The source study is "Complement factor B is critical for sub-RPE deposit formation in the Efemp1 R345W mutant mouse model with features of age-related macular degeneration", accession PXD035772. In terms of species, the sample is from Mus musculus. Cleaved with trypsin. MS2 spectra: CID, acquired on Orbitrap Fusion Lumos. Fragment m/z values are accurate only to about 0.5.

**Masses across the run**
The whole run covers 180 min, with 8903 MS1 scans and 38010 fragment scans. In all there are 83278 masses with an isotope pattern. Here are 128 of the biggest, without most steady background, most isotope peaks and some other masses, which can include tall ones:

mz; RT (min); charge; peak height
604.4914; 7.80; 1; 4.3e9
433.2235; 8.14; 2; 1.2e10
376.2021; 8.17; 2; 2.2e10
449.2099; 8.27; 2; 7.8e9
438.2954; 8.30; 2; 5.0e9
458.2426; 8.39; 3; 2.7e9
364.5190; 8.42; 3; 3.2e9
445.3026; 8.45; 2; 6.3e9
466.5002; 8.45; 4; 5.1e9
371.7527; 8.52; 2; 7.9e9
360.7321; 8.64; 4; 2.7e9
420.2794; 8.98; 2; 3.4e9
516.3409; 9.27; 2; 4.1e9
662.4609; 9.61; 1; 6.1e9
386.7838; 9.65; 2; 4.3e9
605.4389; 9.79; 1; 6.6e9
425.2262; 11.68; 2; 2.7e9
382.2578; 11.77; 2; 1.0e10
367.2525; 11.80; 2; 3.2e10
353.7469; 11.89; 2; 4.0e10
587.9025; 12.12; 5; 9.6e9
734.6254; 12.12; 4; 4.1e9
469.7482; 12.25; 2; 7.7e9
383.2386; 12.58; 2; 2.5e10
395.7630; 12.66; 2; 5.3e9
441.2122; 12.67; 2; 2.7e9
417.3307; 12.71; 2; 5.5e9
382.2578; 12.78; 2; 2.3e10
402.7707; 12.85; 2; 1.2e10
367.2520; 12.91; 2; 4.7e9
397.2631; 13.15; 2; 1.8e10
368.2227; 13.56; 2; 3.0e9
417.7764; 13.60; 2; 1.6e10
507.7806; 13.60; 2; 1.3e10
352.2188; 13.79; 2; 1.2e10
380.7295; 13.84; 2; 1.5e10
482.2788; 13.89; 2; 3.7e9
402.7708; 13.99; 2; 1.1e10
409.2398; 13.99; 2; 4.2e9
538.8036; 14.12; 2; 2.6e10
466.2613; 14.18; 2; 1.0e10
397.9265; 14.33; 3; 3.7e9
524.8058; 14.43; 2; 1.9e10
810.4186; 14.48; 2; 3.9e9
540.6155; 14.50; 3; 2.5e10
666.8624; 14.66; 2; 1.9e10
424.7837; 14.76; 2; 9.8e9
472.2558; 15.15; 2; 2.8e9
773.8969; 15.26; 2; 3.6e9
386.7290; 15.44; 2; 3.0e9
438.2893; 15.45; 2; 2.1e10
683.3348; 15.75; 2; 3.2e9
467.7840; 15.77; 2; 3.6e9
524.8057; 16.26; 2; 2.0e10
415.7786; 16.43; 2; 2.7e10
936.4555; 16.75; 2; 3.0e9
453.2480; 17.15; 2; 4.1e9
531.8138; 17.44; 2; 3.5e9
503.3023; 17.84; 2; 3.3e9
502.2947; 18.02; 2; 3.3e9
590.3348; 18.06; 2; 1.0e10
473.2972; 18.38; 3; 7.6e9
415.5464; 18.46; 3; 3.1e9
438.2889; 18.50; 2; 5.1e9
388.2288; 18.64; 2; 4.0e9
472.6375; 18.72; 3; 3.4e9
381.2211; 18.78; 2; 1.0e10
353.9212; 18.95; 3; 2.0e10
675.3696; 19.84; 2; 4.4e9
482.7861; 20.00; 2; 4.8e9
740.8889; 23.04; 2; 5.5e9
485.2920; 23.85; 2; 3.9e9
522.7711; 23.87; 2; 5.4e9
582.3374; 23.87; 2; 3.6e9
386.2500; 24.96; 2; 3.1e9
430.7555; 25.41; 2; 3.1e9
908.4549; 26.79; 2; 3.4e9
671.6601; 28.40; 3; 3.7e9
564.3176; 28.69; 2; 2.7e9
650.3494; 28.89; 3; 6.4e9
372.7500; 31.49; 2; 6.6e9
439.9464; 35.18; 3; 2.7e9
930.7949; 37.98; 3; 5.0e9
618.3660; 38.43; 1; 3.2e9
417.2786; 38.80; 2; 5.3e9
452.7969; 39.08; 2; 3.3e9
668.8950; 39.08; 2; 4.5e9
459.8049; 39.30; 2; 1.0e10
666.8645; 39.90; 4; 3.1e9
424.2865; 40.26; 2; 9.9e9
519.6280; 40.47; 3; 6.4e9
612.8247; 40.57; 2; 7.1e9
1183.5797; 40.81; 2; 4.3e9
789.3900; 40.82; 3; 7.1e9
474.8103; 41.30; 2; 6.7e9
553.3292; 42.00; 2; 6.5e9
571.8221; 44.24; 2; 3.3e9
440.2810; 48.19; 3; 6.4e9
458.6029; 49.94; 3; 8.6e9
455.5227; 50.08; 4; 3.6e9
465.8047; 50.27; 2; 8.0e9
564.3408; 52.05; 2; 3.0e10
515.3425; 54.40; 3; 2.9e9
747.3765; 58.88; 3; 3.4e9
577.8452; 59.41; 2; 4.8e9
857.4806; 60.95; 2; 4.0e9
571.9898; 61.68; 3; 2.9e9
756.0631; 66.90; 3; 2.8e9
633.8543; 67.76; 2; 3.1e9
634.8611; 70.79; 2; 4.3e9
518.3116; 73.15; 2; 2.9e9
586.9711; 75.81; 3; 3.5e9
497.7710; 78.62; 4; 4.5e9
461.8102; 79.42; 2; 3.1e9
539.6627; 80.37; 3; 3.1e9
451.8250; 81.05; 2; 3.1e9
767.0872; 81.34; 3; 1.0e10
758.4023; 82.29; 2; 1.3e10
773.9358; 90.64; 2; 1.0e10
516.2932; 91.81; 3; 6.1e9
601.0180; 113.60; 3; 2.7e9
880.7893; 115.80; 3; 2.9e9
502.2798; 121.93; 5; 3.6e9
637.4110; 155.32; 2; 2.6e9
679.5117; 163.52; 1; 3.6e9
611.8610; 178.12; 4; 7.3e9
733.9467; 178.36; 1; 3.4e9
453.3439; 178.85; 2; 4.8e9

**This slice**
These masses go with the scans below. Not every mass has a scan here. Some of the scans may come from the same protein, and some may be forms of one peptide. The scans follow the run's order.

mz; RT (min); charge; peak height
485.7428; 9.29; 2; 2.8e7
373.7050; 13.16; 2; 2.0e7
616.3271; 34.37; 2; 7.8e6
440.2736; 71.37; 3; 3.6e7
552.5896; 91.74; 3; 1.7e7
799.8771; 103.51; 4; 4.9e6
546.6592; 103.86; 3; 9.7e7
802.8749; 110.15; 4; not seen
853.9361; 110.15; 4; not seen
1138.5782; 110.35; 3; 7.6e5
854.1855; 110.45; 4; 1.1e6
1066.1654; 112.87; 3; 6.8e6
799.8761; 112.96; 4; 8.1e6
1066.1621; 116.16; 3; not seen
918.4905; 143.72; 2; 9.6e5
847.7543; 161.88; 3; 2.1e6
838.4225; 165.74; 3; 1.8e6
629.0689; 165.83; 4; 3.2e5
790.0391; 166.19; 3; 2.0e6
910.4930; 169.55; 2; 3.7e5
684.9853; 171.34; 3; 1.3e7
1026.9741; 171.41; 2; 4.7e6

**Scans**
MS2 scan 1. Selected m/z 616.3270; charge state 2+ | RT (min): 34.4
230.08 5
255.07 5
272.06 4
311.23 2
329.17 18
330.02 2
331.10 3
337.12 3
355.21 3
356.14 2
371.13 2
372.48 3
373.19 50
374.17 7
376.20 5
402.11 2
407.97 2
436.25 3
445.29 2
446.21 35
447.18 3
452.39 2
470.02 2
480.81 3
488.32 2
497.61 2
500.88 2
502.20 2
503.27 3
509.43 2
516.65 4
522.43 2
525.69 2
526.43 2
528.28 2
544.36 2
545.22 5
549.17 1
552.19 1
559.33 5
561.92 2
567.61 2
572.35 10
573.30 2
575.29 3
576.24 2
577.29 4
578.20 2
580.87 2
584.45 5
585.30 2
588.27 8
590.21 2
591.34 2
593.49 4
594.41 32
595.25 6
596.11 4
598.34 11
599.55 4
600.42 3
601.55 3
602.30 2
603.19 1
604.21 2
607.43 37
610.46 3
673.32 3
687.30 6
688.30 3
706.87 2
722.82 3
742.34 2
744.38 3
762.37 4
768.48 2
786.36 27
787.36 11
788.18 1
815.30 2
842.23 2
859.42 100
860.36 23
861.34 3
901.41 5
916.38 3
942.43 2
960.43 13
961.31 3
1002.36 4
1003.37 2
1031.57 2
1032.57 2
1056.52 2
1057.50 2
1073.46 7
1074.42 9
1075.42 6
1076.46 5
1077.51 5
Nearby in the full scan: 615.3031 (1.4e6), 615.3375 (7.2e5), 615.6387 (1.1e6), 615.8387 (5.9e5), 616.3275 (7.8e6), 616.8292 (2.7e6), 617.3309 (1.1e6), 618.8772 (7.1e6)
Best candidate: (+229.16)-TDLQGDTPR
How sure: 0.99
From: Diacylglycerol kinase zeta (Dgkz, Q80UP3)
Marked peaks:
- 272.06: y2
- 373.19: y3
- 545.22: y5
- 673.32: y6
- 786.36: y7
- 901.41: y8
- 331.10: b1
- 446.21: b2
- 559.33: b3
- 687.30: b4
- 744.38: b5
- 859.42: b6
- 960.43: b7
- 1057.50: b8
- 255.07: y2-NH3
- 355.21: y3-H2O
- 607.43: p-H2O++
- 374.17: y3 13C
- 447.18: b2 13C
- 688.30: b4 13C
- 787.36: y7 13C
- 860.36: b6 13C
- 961.31: b7 13C

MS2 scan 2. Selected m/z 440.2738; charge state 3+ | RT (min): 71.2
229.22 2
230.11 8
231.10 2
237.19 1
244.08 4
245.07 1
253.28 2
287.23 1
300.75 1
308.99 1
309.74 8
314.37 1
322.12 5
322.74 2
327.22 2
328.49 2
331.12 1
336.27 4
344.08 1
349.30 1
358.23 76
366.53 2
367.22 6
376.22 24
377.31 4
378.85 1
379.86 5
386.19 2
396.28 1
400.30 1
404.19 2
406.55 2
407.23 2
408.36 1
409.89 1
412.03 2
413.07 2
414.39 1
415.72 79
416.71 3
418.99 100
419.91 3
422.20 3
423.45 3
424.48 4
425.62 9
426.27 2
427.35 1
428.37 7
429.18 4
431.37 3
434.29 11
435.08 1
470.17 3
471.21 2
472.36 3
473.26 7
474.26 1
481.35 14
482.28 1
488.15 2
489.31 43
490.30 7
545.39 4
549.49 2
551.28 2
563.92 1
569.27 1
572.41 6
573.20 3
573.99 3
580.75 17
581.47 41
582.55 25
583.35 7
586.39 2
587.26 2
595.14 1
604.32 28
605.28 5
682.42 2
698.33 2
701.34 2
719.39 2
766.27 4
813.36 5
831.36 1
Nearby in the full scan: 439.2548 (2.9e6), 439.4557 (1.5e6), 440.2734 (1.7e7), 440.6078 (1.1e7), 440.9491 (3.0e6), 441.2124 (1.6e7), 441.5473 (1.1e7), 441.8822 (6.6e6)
Best candidate: (+229.16)-RTVEN(+0.98)IK(+229.16)
How sure: 0.99
From: Cytoplasmic dynein 1 heavy chain 1 (Dync1h1, Q9JHU4)
Marked peaks:
- 376.22: y1
- 489.31: y2
- 604.32: y3
- 367.22: y4++
- 386.19: b1
- 415.72: b5++
- 434.29: p-H2O+++
- 377.31: y1 13C
- 490.30: y2 13C
- 605.28: y3 13C

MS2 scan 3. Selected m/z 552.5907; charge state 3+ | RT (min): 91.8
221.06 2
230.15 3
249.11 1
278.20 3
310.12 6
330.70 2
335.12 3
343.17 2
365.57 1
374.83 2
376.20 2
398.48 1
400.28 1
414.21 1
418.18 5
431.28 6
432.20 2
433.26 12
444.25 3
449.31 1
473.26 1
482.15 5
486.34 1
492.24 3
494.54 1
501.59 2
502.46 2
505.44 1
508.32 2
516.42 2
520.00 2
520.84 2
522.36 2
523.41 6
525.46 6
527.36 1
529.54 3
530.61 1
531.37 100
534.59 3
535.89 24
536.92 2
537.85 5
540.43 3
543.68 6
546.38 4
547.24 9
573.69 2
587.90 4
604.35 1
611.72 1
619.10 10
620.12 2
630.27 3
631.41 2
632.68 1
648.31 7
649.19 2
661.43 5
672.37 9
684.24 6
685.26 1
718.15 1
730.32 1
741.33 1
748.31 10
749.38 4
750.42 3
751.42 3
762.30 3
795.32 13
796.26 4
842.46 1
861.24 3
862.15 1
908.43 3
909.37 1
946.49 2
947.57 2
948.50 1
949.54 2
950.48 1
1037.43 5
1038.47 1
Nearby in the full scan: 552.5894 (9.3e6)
Best candidate: (+229.16)-MADTFLEHM(+15.99)C(+57.02)R
How sure: 0.99
From: Pyruvate kinase PKM (Pkm, P52480)
Marked peaks:
- 335.12: y2
- 482.15: y3
- 619.10: y4
- 310.12: y4++
- 748.31: y5
- 374.83: y5++
- 861.24: y6
- 431.28: y6++
- 547.24: b3
- 795.32: b5
- 908.43: b6
- 1037.43: b7
- 587.90: b8++
- 661.43: b9++
- 630.27: b4-H2O
- 620.12: y4 13C
- 749.38: y5 13C
- 796.26: b5 13C
- 862.15: y6 13C
- 909.37: b6 13C
- 1038.47: b7 13C

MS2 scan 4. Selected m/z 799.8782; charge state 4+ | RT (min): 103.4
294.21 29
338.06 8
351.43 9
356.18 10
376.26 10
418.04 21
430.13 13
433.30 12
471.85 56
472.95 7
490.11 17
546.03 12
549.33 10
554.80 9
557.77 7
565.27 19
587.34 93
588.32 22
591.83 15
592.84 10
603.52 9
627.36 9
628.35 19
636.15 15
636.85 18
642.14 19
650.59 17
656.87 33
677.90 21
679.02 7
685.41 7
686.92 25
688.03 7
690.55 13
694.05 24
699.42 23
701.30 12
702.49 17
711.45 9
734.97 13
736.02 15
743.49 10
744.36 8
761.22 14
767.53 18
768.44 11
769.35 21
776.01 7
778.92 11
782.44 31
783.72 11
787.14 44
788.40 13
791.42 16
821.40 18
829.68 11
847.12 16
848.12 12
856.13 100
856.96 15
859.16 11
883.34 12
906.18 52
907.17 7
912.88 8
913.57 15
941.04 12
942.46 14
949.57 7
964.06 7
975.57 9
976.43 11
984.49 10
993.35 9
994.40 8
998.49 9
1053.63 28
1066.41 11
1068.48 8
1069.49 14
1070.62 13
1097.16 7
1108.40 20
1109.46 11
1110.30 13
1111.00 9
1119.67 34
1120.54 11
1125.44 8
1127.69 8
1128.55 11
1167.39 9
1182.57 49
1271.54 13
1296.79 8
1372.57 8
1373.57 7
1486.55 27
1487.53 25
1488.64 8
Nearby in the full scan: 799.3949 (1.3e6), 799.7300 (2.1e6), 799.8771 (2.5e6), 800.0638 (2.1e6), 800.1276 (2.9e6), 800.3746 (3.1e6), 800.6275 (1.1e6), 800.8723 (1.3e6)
Best candidate: (+229.16)-NDQDTW(+3.99)DYTNPNLSGQGDPGSNPNK(+229.16)
How sure: 0.85
Lower-ranked matches: other 0.15
From: Heterogeneous nuclear ribonucleoprotein L (Hnrnpl, Q8R081)
Marked peaks:
- 376.26: y1
- 490.11: y2
- 587.34: y3
- 701.30: y4
- 788.40: y5
- 942.46: y7
- 471.85: y7++
- 557.77: y9++
- 694.05: y12++
- 856.13: y15++
- 912.88: y16++
- 993.35: b6
- 1108.40: b7
- 1271.54: b8
- 1372.57: b9
- 1486.55: b10
- 906.18: b13++
- 949.57: b14++
- 976.43: b6-NH3
- 294.21: y3++ or b3++
- 588.32: y3 13C
- 1109.46: b7 13C
- 1373.57: b9 13C
- 1487.53: b10 13C

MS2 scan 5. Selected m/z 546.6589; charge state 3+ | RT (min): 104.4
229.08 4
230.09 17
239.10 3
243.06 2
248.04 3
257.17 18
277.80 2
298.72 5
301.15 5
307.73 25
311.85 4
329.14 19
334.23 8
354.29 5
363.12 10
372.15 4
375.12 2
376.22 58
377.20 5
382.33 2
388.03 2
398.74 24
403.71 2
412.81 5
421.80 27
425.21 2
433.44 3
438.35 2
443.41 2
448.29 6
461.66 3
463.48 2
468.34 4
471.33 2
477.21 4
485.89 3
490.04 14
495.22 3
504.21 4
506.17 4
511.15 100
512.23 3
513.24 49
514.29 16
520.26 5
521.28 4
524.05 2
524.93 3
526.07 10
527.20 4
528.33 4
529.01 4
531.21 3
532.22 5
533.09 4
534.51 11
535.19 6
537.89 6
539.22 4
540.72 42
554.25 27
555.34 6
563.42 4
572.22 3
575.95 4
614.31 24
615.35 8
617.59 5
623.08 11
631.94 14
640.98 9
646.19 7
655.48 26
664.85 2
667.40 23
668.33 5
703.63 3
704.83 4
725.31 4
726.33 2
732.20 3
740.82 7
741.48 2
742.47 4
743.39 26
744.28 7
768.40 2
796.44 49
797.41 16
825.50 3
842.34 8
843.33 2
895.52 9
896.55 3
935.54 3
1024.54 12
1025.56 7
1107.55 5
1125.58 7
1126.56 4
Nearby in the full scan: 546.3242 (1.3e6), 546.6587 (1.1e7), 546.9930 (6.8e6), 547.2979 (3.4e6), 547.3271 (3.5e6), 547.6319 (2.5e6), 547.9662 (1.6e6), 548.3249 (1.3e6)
Best candidate: (+229.16)-VPQIEVETHK(+229.16)
How sure: 0.99
From: Cytoplasmic dynein 1 heavy chain 1 (Dync1h1, Q9JHU4)
Marked peaks:
- 376.22: y1
- 513.24: y2
- 257.17: y2++
- 614.31: y3
- 307.73: y3++
- 743.39: y4
- 842.34: y5
- 421.80: y5++
- 655.48: y9++
- 329.14: b1
- 554.25: b3
- 667.40: b4
- 334.23: b4++
- 796.44: b5
- 398.74: b5++
- 895.52: b6
- 1024.54: b7
- 1125.58: b8
- 631.94: b9++
- 301.15: a1
- 540.72: p-H2O+++
- 377.20: y1 13C
- 514.29: y2 13C
- 555.34: b3 13C
- 615.35: y3 13C
- 668.33: b4 13C
- 744.28: y4 13C
- 797.41: b5 13C
- 843.33: y5 13C
- 896.55: b6 13C
- 1025.56: b7 13C
- 1126.56: b8 13C

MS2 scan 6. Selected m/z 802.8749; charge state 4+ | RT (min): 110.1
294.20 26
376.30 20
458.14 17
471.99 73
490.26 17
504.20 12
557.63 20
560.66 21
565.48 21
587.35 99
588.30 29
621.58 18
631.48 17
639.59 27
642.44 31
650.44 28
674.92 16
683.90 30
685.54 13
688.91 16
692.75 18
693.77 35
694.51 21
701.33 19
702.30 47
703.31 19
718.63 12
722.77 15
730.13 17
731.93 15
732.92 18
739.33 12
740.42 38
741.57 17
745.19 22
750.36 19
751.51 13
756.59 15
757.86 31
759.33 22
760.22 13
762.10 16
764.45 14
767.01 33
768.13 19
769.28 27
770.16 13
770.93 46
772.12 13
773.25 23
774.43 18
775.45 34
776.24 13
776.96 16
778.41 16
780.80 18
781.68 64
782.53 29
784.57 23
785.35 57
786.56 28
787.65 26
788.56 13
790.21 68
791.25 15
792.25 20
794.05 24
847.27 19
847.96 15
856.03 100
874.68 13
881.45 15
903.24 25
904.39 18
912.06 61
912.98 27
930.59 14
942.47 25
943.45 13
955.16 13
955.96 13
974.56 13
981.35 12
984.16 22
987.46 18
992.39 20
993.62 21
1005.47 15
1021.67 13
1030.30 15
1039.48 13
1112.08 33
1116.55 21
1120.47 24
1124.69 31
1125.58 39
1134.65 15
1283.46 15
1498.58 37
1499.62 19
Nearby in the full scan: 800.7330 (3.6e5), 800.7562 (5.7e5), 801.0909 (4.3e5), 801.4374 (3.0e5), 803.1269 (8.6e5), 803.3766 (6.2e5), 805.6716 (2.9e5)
Compared with scan 4, this peptide measures about 11.99 Da heavier. Recurring here: that scan's y1, y2, y4, y7, y7++, y12++ and y15++. Moved by the same mass, divided by the ion's charge: scan 4's b6 to 1005.47, b7 to 1120.47, b8 to 1283.46, b10 to 1498.58, b13++ to 912.06.
Best candidate: (+229.16)-NDQDTW(+15.99)DYTNPNLSGQGDPGSNPNK(+229.16)
How sure: 0.70
Lower-ranked matches: other 0.30
From: Heterogeneous nuclear ribonucleoprotein L (Hnrnpl, Q8R081), if the peptide is right
Marked peaks:
- 376.30: y1
- 490.26: y2
- 701.33: y4
- 942.47: y7
- 471.99: y7++
- 693.77: y12++
- 750.36: y13++
- 856.03: y15++
- 702.30: b4
- 1005.47: b6
- 1120.47: b7
- 1283.46: b8
- 642.44: b8++
- 1498.58: b10
- 912.06: b13++
- 984.16: b15++
- 785.35: b5-H2O
- 987.46: b6-H2O
- 587.35: y3 or b3
- 703.31: b4 13C
- 943.45: y7 13C

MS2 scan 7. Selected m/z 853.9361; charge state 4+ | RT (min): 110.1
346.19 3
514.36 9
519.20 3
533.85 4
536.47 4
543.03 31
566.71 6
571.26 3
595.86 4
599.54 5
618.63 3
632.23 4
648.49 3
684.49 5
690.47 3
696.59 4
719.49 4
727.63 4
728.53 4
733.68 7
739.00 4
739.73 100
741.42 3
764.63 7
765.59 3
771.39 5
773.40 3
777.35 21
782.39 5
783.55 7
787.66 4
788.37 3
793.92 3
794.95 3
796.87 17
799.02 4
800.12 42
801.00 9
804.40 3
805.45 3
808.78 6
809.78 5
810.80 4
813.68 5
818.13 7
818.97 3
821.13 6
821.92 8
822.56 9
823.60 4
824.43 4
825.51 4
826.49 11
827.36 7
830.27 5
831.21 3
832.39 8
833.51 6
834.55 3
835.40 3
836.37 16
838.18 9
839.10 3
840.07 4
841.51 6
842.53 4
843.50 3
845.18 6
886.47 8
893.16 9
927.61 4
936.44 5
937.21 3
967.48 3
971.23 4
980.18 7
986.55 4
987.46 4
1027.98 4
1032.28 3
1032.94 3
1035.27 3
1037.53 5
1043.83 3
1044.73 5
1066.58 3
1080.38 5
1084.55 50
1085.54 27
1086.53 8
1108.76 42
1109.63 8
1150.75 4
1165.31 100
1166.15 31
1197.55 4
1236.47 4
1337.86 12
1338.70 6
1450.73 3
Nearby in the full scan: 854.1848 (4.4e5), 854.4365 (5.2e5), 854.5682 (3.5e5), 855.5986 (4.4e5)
Best candidate: (+229.16)-K(+229.16)EEPEPETEAVSSSQEIPTM(+15.99)PQPIER
How sure: 0.99
From: Zinc finger MYND domain-containing protein 11 (Zmynd11, Q8R5C8)
Marked peaks:
- 514.36: y4
- 739.73: y6
- 886.47: y7
- 1084.55: y9
- 543.03: y9++
- 1197.55: y10
- 800.12: b10++
- 893.16: b12++
- 1108.76: b16++
- 1165.31: b17++
- 1337.86: b20++
- 1066.58: y9-H2O
- 1085.54: y9 13C

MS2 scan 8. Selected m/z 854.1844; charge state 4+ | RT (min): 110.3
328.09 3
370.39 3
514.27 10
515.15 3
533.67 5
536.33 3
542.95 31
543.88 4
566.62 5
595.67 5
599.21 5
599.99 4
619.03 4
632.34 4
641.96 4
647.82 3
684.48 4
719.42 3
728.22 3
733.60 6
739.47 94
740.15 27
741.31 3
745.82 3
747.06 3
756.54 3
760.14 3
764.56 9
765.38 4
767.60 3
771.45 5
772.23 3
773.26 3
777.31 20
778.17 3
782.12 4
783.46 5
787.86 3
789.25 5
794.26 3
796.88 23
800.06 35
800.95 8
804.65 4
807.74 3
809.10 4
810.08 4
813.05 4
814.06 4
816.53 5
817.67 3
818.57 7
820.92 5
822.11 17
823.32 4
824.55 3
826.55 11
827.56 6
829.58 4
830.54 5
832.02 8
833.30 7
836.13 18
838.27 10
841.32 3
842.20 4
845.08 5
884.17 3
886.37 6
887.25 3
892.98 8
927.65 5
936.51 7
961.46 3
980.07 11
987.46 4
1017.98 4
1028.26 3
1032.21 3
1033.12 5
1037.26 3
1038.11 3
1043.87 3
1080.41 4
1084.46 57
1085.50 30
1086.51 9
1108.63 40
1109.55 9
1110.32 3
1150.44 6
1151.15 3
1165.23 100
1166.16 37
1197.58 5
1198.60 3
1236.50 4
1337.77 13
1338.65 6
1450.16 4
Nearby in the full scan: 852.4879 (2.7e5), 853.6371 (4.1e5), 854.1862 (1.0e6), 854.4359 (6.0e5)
Best candidate: (+229.16)-K(+229.16)EEPEPETEAVSSSQEIPTM(+15.99)PQPIER selected as M+1
How sure: 0.98
From: Zinc finger MYND domain-containing protein 11 (Zmynd11, Q8R5C8)
Marked peaks:
- 514.27: y4
- 739.47: y6
- 886.37: y7
- 987.46: y8
- 1084.46: y9
- 542.95: y9++
- 1197.58: y10
- 771.45: y13++
- 764.56: b9++
- 800.06: b10++
- 892.98: b12++
- 980.07: b14++
- 1108.63: b16++
- 1165.23: b17++
- 1337.77: b20++
- 515.15: y4 13C
- 887.25: y7 13C
- 1085.50: y9 13C
- 1198.60: y10 13C

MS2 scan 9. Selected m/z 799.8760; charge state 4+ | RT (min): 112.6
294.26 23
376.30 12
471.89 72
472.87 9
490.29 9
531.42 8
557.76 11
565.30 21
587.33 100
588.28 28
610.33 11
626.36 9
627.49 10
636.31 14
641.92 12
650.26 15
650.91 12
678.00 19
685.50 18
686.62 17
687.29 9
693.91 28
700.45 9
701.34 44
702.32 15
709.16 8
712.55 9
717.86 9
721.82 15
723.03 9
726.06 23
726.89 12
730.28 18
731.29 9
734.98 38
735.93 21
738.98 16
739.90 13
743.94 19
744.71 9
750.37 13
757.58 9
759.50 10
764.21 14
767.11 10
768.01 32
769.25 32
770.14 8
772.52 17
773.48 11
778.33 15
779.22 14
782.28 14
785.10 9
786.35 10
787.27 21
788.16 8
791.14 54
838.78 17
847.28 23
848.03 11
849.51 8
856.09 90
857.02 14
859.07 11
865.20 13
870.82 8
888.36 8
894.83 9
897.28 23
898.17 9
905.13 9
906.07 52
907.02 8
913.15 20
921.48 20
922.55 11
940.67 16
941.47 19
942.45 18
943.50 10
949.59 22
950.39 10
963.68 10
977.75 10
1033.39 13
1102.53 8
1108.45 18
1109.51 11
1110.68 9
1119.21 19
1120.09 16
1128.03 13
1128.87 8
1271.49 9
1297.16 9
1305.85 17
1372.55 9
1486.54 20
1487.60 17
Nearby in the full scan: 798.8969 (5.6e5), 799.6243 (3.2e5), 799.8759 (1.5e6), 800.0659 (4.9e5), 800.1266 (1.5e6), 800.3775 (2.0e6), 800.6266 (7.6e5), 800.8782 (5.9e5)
The same precursor as scan 4, but 9 min later. Shared peaks include that scan's y1, y2, y3, y4, y7++, y12++, y15++ and y16++.
Best candidate: (+229.16)-NDQDTW(+3.99)DYTNPNLSGQGDPGSNPNK(+229.16)
How sure: 0.85
Lower-ranked matches: other 0.15
From: Heterogeneous nuclear ribonucleoprotein L (Hnrnpl, Q8R081)
Marked peaks:
- 376.30: y1
- 490.29: y2
- 587.33: y3
- 701.34: y4
- 471.89: y7++
- 693.91: y12++
- 750.37: y13++
- 856.09: y15++
- 913.15: y16++
- 963.68: y17++
- 1102.53: y19++
- 1108.45: b7
- 1271.49: b8
- 1372.55: b9
- 1486.54: b10
- 849.51: b12++
- 906.07: b13++
- 949.59: b14++
- 1128.03: b18++
- 294.26: y3++ or b3++
- 1305.85: y22++ or b22++
- 588.28: y3 13C
- 1109.51: b7 13C
- 1487.60: b10 13C

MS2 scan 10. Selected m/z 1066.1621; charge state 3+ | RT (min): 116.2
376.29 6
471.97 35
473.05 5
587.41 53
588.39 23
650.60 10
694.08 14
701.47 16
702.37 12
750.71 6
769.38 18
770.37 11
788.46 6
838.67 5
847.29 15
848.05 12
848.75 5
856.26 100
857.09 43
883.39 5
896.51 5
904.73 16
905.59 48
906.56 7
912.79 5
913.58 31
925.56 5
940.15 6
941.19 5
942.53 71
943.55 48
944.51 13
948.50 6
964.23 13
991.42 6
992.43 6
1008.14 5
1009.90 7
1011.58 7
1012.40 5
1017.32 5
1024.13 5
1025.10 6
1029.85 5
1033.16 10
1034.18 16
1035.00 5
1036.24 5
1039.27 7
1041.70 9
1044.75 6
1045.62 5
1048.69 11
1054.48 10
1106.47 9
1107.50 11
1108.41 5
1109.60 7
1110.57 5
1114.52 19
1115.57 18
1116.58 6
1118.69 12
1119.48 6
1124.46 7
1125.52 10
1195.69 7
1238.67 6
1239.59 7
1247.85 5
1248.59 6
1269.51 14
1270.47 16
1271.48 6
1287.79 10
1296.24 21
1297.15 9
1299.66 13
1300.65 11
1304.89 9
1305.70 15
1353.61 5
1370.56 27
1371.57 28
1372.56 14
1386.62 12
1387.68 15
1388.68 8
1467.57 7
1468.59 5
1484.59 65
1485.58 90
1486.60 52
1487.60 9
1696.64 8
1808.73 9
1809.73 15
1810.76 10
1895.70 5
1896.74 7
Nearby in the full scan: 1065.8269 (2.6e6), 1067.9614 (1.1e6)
The same neutral mass as scan 9, at another charge, but 4 min later. The peaks in common include that scan's b13++, y1, y3, y4, y7++, y12++ and y15++.
Best candidate: (+229.16)-NDQDTW(+3.99)DYTNPNLSGQGDPGSNPNK(+229.16)
How sure: 0.75
Lower-ranked matches: other 0.25
From: Heterogeneous nuclear ribonucleoprotein L (Hnrnpl, Q8R081), if the peptide is right
Marked peaks:
- 376.29: y1
- 587.41: y3
- 701.47: y4
- 788.46: y5
- 942.53: y7
- 471.97: y7++
- 1114.52: y9
- 1299.66: y11
- 650.60: y11++
- 1386.62: y12
- 694.08: y12++
- 856.26: y15++
- 905.59: b13++
- 925.56: y7-NH3
- 1033.16: b16-H2O++
- 1305.70: b22++ or y22++
- 588.39: y3 13C
- 943.55: y7 13C
- 1300.65: y11 13C

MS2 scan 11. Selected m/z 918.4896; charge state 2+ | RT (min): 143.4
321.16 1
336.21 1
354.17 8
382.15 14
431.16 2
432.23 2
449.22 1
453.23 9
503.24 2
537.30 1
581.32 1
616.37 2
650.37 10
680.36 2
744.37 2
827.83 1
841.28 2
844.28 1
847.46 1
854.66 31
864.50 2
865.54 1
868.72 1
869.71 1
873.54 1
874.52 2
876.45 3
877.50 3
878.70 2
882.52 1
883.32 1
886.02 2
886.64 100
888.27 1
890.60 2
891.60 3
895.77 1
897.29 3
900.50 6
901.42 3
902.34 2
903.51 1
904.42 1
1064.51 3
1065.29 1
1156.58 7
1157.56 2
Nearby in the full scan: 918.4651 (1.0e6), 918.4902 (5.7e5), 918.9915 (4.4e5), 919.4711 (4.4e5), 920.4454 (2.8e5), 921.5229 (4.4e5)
Best candidate: (+229.16)-M(+15.99)M(+15.99)GVPLQC(+57.02)SALLVR
How sure: 0.60
Lower-ranked matches: other 0.40
From: Glutamate decarboxylase 2 (Gad2, P48320), if the peptide is right
Marked peaks:
- 1156.58: y10
- 680.36: b4
- 1157.56: y10 13C

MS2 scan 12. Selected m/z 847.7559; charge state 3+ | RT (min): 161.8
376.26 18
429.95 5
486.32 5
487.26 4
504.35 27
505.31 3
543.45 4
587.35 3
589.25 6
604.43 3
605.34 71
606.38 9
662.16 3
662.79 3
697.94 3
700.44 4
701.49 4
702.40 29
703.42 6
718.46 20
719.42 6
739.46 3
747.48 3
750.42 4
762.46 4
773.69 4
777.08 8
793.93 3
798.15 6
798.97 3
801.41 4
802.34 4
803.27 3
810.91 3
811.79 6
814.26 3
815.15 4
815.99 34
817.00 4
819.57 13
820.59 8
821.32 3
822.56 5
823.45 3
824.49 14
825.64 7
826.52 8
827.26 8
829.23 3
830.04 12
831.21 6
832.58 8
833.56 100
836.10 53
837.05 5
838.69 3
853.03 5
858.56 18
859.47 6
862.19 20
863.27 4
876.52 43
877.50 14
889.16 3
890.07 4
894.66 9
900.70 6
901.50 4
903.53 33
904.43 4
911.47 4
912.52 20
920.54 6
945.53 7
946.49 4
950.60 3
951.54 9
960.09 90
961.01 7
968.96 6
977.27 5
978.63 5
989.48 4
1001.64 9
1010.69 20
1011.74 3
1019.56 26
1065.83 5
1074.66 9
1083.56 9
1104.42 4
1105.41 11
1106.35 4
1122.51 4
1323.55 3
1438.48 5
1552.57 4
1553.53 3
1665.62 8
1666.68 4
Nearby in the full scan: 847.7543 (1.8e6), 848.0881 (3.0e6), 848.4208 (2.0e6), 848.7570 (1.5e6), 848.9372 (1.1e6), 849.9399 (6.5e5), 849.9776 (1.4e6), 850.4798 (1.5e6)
Best candidate: (+229.16)-C(+57.02)QAIC(+57.02)DQW(+31.99)DNLGTLTQK(+229.16)
How sure: 0.90
From: Alpha-actinin-3 (Actn3, O88990)
Marked peaks:
- 376.26: y1
- 504.35: y2
- 605.34: y3
- 718.46: y4
- 819.57: y5
- 876.52: y6
- 920.54: y13++
- 589.25: b3
- 702.40: b4
- 1105.41: b7
- 1323.55: b8
- 1552.57: b10
- 777.08: b10++
- 1665.62: b11
- 833.56: b11++
- 862.19: b12++
- 912.52: b13++
- 1019.56: b15++
- 1083.56: b16++
- 587.35: y3-H2O
- 700.44: y4-H2O
- 858.56: y6-H2O
- 824.49: b11-H2O++
- 903.53: b13-H2O++
- 960.09: b14-H2O++
- 1010.69: b15-H2O++
- 1074.66: b16-H2O++
- 505.31: y2 13C
- 606.38: y3 13C
- 703.42: b4 13C
- 719.42: y4 13C
- 820.59: y5 13C
- 877.50: y6 13C
- 1106.35: b7 13C
- 1553.53: b10 13C
- 1666.68: b11 13C

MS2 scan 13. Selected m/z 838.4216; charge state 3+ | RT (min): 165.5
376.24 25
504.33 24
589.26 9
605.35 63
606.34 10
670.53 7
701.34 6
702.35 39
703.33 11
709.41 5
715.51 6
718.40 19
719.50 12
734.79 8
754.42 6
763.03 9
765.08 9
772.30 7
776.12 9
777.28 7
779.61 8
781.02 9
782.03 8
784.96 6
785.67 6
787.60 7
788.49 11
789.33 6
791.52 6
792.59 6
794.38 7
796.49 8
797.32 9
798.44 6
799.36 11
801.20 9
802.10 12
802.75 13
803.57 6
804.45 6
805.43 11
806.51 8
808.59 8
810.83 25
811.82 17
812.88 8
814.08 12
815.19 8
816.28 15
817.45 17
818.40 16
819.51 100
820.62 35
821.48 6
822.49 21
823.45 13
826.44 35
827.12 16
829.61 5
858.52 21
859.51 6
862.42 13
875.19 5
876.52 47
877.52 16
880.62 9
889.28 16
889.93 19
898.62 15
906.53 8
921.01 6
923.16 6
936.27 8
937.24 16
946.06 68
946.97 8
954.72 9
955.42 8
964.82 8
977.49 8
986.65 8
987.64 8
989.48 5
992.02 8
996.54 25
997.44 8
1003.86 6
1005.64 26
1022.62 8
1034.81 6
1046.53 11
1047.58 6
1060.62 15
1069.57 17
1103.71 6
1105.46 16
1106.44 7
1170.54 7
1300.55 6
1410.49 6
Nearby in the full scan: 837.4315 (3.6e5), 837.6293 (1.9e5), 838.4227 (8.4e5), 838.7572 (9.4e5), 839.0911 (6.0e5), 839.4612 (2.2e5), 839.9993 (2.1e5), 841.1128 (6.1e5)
Relative to scan 12, the neutral mass is about 28.00 Da lighter. Shared peaks include that scan's b4, b7, y1, y2, y3, y4, y5 and y6. Moved by the same mass, divided by the ion's charge: scan 12's b10++ to 763.03, b13++ to 898.62, b15++ to 1005.64, b16++ to 1069.57, y13++ to 906.53.
Best candidate: (+229.16)-C(+57.02)QAIC(+57.02)DQW(+3.99)DNLGTLTQK(+229.16)
How sure: 0.85
Lower-ranked matches: other 0.15
From: Alpha-actinin-3 (Actn3, O88990)
Marked peaks:
- 376.24: y1
- 504.33: y2
- 605.35: y3
- 718.40: y4
- 819.51: y5
- 876.52: y6
- 1103.71: y8
- 826.44: y12++
- 906.53: y13++
- 589.26: b3
- 702.35: b4
- 862.42: b5
- 977.49: b6
- 1105.46: b7
- 1410.49: b9
- 763.03: b10++
- 898.62: b13++
- 1005.64: b15++
- 1069.57: b16++
- 858.52: y6-H2O
- 946.06: b14-H2O++
- 996.54: b15-H2O++
- 1060.62: b16-H2O++
- 606.34: y3 13C
- 703.33: b4 13C
- 820.62: y5 13C
- 877.52: y6 13C
- 1106.44: b7 13C

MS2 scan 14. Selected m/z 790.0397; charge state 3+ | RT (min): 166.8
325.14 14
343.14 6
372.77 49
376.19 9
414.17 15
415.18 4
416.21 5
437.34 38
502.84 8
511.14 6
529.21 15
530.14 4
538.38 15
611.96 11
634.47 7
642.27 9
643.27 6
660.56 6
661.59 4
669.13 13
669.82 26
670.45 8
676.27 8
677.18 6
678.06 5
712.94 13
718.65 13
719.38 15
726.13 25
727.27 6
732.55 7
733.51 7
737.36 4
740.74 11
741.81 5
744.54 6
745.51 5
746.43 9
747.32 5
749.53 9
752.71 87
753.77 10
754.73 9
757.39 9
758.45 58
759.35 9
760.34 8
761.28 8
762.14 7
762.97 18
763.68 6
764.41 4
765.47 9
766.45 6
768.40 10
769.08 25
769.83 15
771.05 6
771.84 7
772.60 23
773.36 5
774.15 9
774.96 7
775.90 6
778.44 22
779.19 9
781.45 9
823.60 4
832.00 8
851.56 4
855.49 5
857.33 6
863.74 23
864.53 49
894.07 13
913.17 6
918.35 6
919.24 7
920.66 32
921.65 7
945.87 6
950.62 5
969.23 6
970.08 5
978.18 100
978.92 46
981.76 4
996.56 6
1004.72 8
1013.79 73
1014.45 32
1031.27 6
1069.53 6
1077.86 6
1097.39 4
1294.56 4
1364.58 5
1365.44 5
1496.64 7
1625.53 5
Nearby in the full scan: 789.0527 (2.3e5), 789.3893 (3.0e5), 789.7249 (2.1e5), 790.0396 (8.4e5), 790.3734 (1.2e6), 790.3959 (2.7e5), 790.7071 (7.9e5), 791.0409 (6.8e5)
Best candidate: (+42.01)-ATQADLM(+15.99)ELDM(+15.99)AMEPDRK(+229.16)
How sure: 0.99
From: Catenin beta-1 (Ctnnb1, Q02248)
Marked peaks:
- 376.19: y1
- 744.54: y4
- 372.77: y4++
- 437.34: y5++
- 502.84: y6++
- 538.38: y7++
- 611.96: y8++
- 669.82: y9++
- 726.13: y10++
- 863.74: y12++
- 920.66: y13++
- 978.18: y14++
- 1013.79: y15++
- 752.71: y17+++
- 343.14: b3
- 414.17: b4
- 529.21: b5
- 642.27: b6
- 918.35: b8
- 1364.58: b12
- 781.45: y11-H2O++
- 325.14: b3-H2O
- 511.14: b5-H2O
- 1004.72: y6 or y15-H2O++
- 415.18: b4 13C
- 530.14: b5 13C
- 1365.44: b12 13C

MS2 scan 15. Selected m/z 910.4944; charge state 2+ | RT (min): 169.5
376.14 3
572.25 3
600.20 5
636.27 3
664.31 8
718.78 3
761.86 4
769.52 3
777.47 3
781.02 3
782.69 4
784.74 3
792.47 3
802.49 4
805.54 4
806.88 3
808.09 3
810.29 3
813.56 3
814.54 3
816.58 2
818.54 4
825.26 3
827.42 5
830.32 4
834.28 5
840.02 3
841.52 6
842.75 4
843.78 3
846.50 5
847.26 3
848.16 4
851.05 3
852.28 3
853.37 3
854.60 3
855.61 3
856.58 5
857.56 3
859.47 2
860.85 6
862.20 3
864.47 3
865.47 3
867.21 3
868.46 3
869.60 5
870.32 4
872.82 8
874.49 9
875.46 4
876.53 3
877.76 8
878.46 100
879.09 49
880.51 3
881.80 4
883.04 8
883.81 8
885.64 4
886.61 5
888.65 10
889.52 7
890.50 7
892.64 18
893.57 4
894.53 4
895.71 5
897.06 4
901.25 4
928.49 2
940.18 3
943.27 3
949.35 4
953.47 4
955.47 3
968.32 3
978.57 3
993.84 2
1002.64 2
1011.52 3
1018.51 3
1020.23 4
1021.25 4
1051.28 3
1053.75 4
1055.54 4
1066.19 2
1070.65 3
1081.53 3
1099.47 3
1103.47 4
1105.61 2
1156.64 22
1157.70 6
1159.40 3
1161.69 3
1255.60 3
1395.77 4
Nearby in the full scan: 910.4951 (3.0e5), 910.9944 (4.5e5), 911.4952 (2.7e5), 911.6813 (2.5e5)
Best candidate: (+229.16)-M(+15.99)MGVPLQC(+57.02)SALLVR
How sure: 0.75
Lower-ranked matches: (+229.16)-MM(+15.99)GVPLQC(+57.02)SALLVR 0.15
From: Glutamate decarboxylase 2 (Gad2, P48320)
Marked peaks for the first candidate:
- 818.54: y7
- 1156.64: y10
- 664.31: b4
- 874.49: b6
- 1002.64: b7
- 928.49: y8-H2O
- 846.50: a6
- 875.46: b6 13C
- 1157.70: y10 13C

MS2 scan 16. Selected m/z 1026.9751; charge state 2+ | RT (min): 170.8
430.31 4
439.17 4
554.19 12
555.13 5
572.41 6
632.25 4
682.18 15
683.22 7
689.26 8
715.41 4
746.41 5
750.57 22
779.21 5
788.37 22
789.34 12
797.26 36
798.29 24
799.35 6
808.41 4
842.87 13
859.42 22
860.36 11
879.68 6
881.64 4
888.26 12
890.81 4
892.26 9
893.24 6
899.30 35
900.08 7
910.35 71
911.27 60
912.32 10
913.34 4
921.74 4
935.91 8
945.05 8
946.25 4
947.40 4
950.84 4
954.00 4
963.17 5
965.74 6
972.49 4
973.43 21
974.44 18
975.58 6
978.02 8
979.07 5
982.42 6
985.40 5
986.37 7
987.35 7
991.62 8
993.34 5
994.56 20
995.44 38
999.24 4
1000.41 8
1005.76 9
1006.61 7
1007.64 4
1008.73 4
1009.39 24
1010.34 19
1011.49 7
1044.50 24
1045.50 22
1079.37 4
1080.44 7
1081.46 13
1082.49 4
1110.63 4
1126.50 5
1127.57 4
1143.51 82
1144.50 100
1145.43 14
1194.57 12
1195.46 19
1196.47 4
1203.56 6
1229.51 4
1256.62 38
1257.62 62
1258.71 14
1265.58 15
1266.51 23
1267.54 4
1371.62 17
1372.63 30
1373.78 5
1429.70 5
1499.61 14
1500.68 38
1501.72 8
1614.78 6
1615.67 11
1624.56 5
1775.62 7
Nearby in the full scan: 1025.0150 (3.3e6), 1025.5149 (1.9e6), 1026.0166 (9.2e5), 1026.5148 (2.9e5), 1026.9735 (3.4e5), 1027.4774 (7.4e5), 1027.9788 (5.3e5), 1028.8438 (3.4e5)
Best candidate: (+229.16)-AEGSDVANAVLDGADC(+57.02)IM(+15.99)
How sure: 0.99
From: Pyruvate kinase PKM (Pkm, P52480)
Marked peaks:
- 439.17: y3
- 554.19: y4
- 682.18: y6
- 797.26: y7
- 910.35: y8
- 1009.39: y9
- 1080.44: y10
- 1194.57: y11
- 1265.58: y12
- 430.31: b2
- 689.26: b5
- 788.37: b6
- 859.42: b7
- 973.43: b8
- 1044.50: b9
- 1143.51: b10
- 1256.62: b11
- 1371.62: b12
- 1499.61: b14
- 1614.78: b15
- 779.21: y7-H2O
- 892.26: y8-H2O
- 1126.50: b10-NH3
- 555.13: y4 13C
- 683.22: y6 13C
- 789.34: b6 13C
- 798.29: y7 13C
- 860.36: b7 13C
- 893.24: y8-H2O 13C
- 1010.34: y9 13C
- 1127.57: b10-NH3 13C

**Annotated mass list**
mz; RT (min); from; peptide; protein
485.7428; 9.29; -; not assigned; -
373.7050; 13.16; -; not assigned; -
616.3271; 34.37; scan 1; (+229.16)-TDLQGDTPR; Dgkz
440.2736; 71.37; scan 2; (+229.16)-RTVEN(+0.98)IK(+229.16); Dync1h1
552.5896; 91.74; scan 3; (+229.16)-MADTFLEHM(+15.99)C(+57.02)R; Pkm
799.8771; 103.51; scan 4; (+229.16)-NDQDTW(+3.99)DYTNPNLSGQGDPGSNPNK(+229.16); Hnrnpl
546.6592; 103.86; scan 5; (+229.16)-VPQIEVETHK(+229.16); Dync1h1
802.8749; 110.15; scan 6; (+229.16)-NDQDTW(+15.99)DYTNPNLSGQGDPGSNPNK(+229.16) (uncertain); Hnrnpl, if the peptide is right
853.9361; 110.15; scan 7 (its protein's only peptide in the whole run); (+229.16)-K(+229.16)EEPEPETEAVSSSQEIPTM(+15.99)PQPIER; Zmynd11 (rests on one peptide)
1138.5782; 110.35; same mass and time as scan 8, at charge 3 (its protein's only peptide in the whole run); (+229.16)-K(+229.16)EEPEPETEAVSSSQEIPTM(+15.99)PQPIER selected as M+1; Zmynd11 (rests on one peptide)
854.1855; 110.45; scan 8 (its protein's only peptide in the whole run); (+229.16)-K(+229.16)EEPEPETEAVSSSQEIPTM(+15.99)PQPIER selected as M+1; Zmynd11 (rests on one peptide)
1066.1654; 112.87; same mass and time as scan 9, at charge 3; (+229.16)-NDQDTW(+3.99)DYTNPNLSGQGDPGSNPNK(+229.16); Hnrnpl
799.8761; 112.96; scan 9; (+229.16)-NDQDTW(+3.99)DYTNPNLSGQGDPGSNPNK(+229.16); Hnrnpl
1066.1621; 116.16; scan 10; (+229.16)-NDQDTW(+3.99)DYTNPNLSGQGDPGSNPNK(+229.16) (uncertain); Hnrnpl, if the peptide is right
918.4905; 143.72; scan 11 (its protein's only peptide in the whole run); (+229.16)-M(+15.99)M(+15.99)GVPLQC(+57.02)SALLVR (uncertain); Gad2, if the peptide is right (rests on one peptide)
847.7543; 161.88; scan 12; (+229.16)-C(+57.02)QAIC(+57.02)DQW(+31.99)DNLGTLTQK(+229.16); Actn3
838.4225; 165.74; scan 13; (+229.16)-C(+57.02)QAIC(+57.02)DQW(+3.99)DNLGTLTQK(+229.16); Actn3
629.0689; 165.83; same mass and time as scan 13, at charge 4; (+229.16)-C(+57.02)QAIC(+57.02)DQW(+3.99)DNLGTLTQK(+229.16); Actn3
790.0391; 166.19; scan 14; (+42.01)-ATQADLM(+15.99)ELDM(+15.99)AMEPDRK(+229.16); Ctnnb1
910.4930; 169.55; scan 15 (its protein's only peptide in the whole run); (+229.16)-M(+15.99)MGVPLQC(+57.02)SALLVR (site uncertain); Gad2 (rests on one peptide)
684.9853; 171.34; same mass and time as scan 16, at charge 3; (+229.16)-AEGSDVANAVLDGADC(+57.02)IM(+15.99); Pkm
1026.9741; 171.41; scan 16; (+229.16)-AEGSDVANAVLDGADC(+57.02)IM(+15.99); Pkm

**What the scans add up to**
- Scans 2 and 5: 2 peptides of Cytoplasmic dynein 1 heavy chain 1 (Dync1h1, Q9JHU4). These scans cover residues 2550-2559 and 4398-4404 of its 4644 residues.
- Scans 3 and 16: 2 peptides of Pyruvate kinase PKM (Pkm, P52480). These scans cover residues 22-32 and 343-360 of its 531 residues.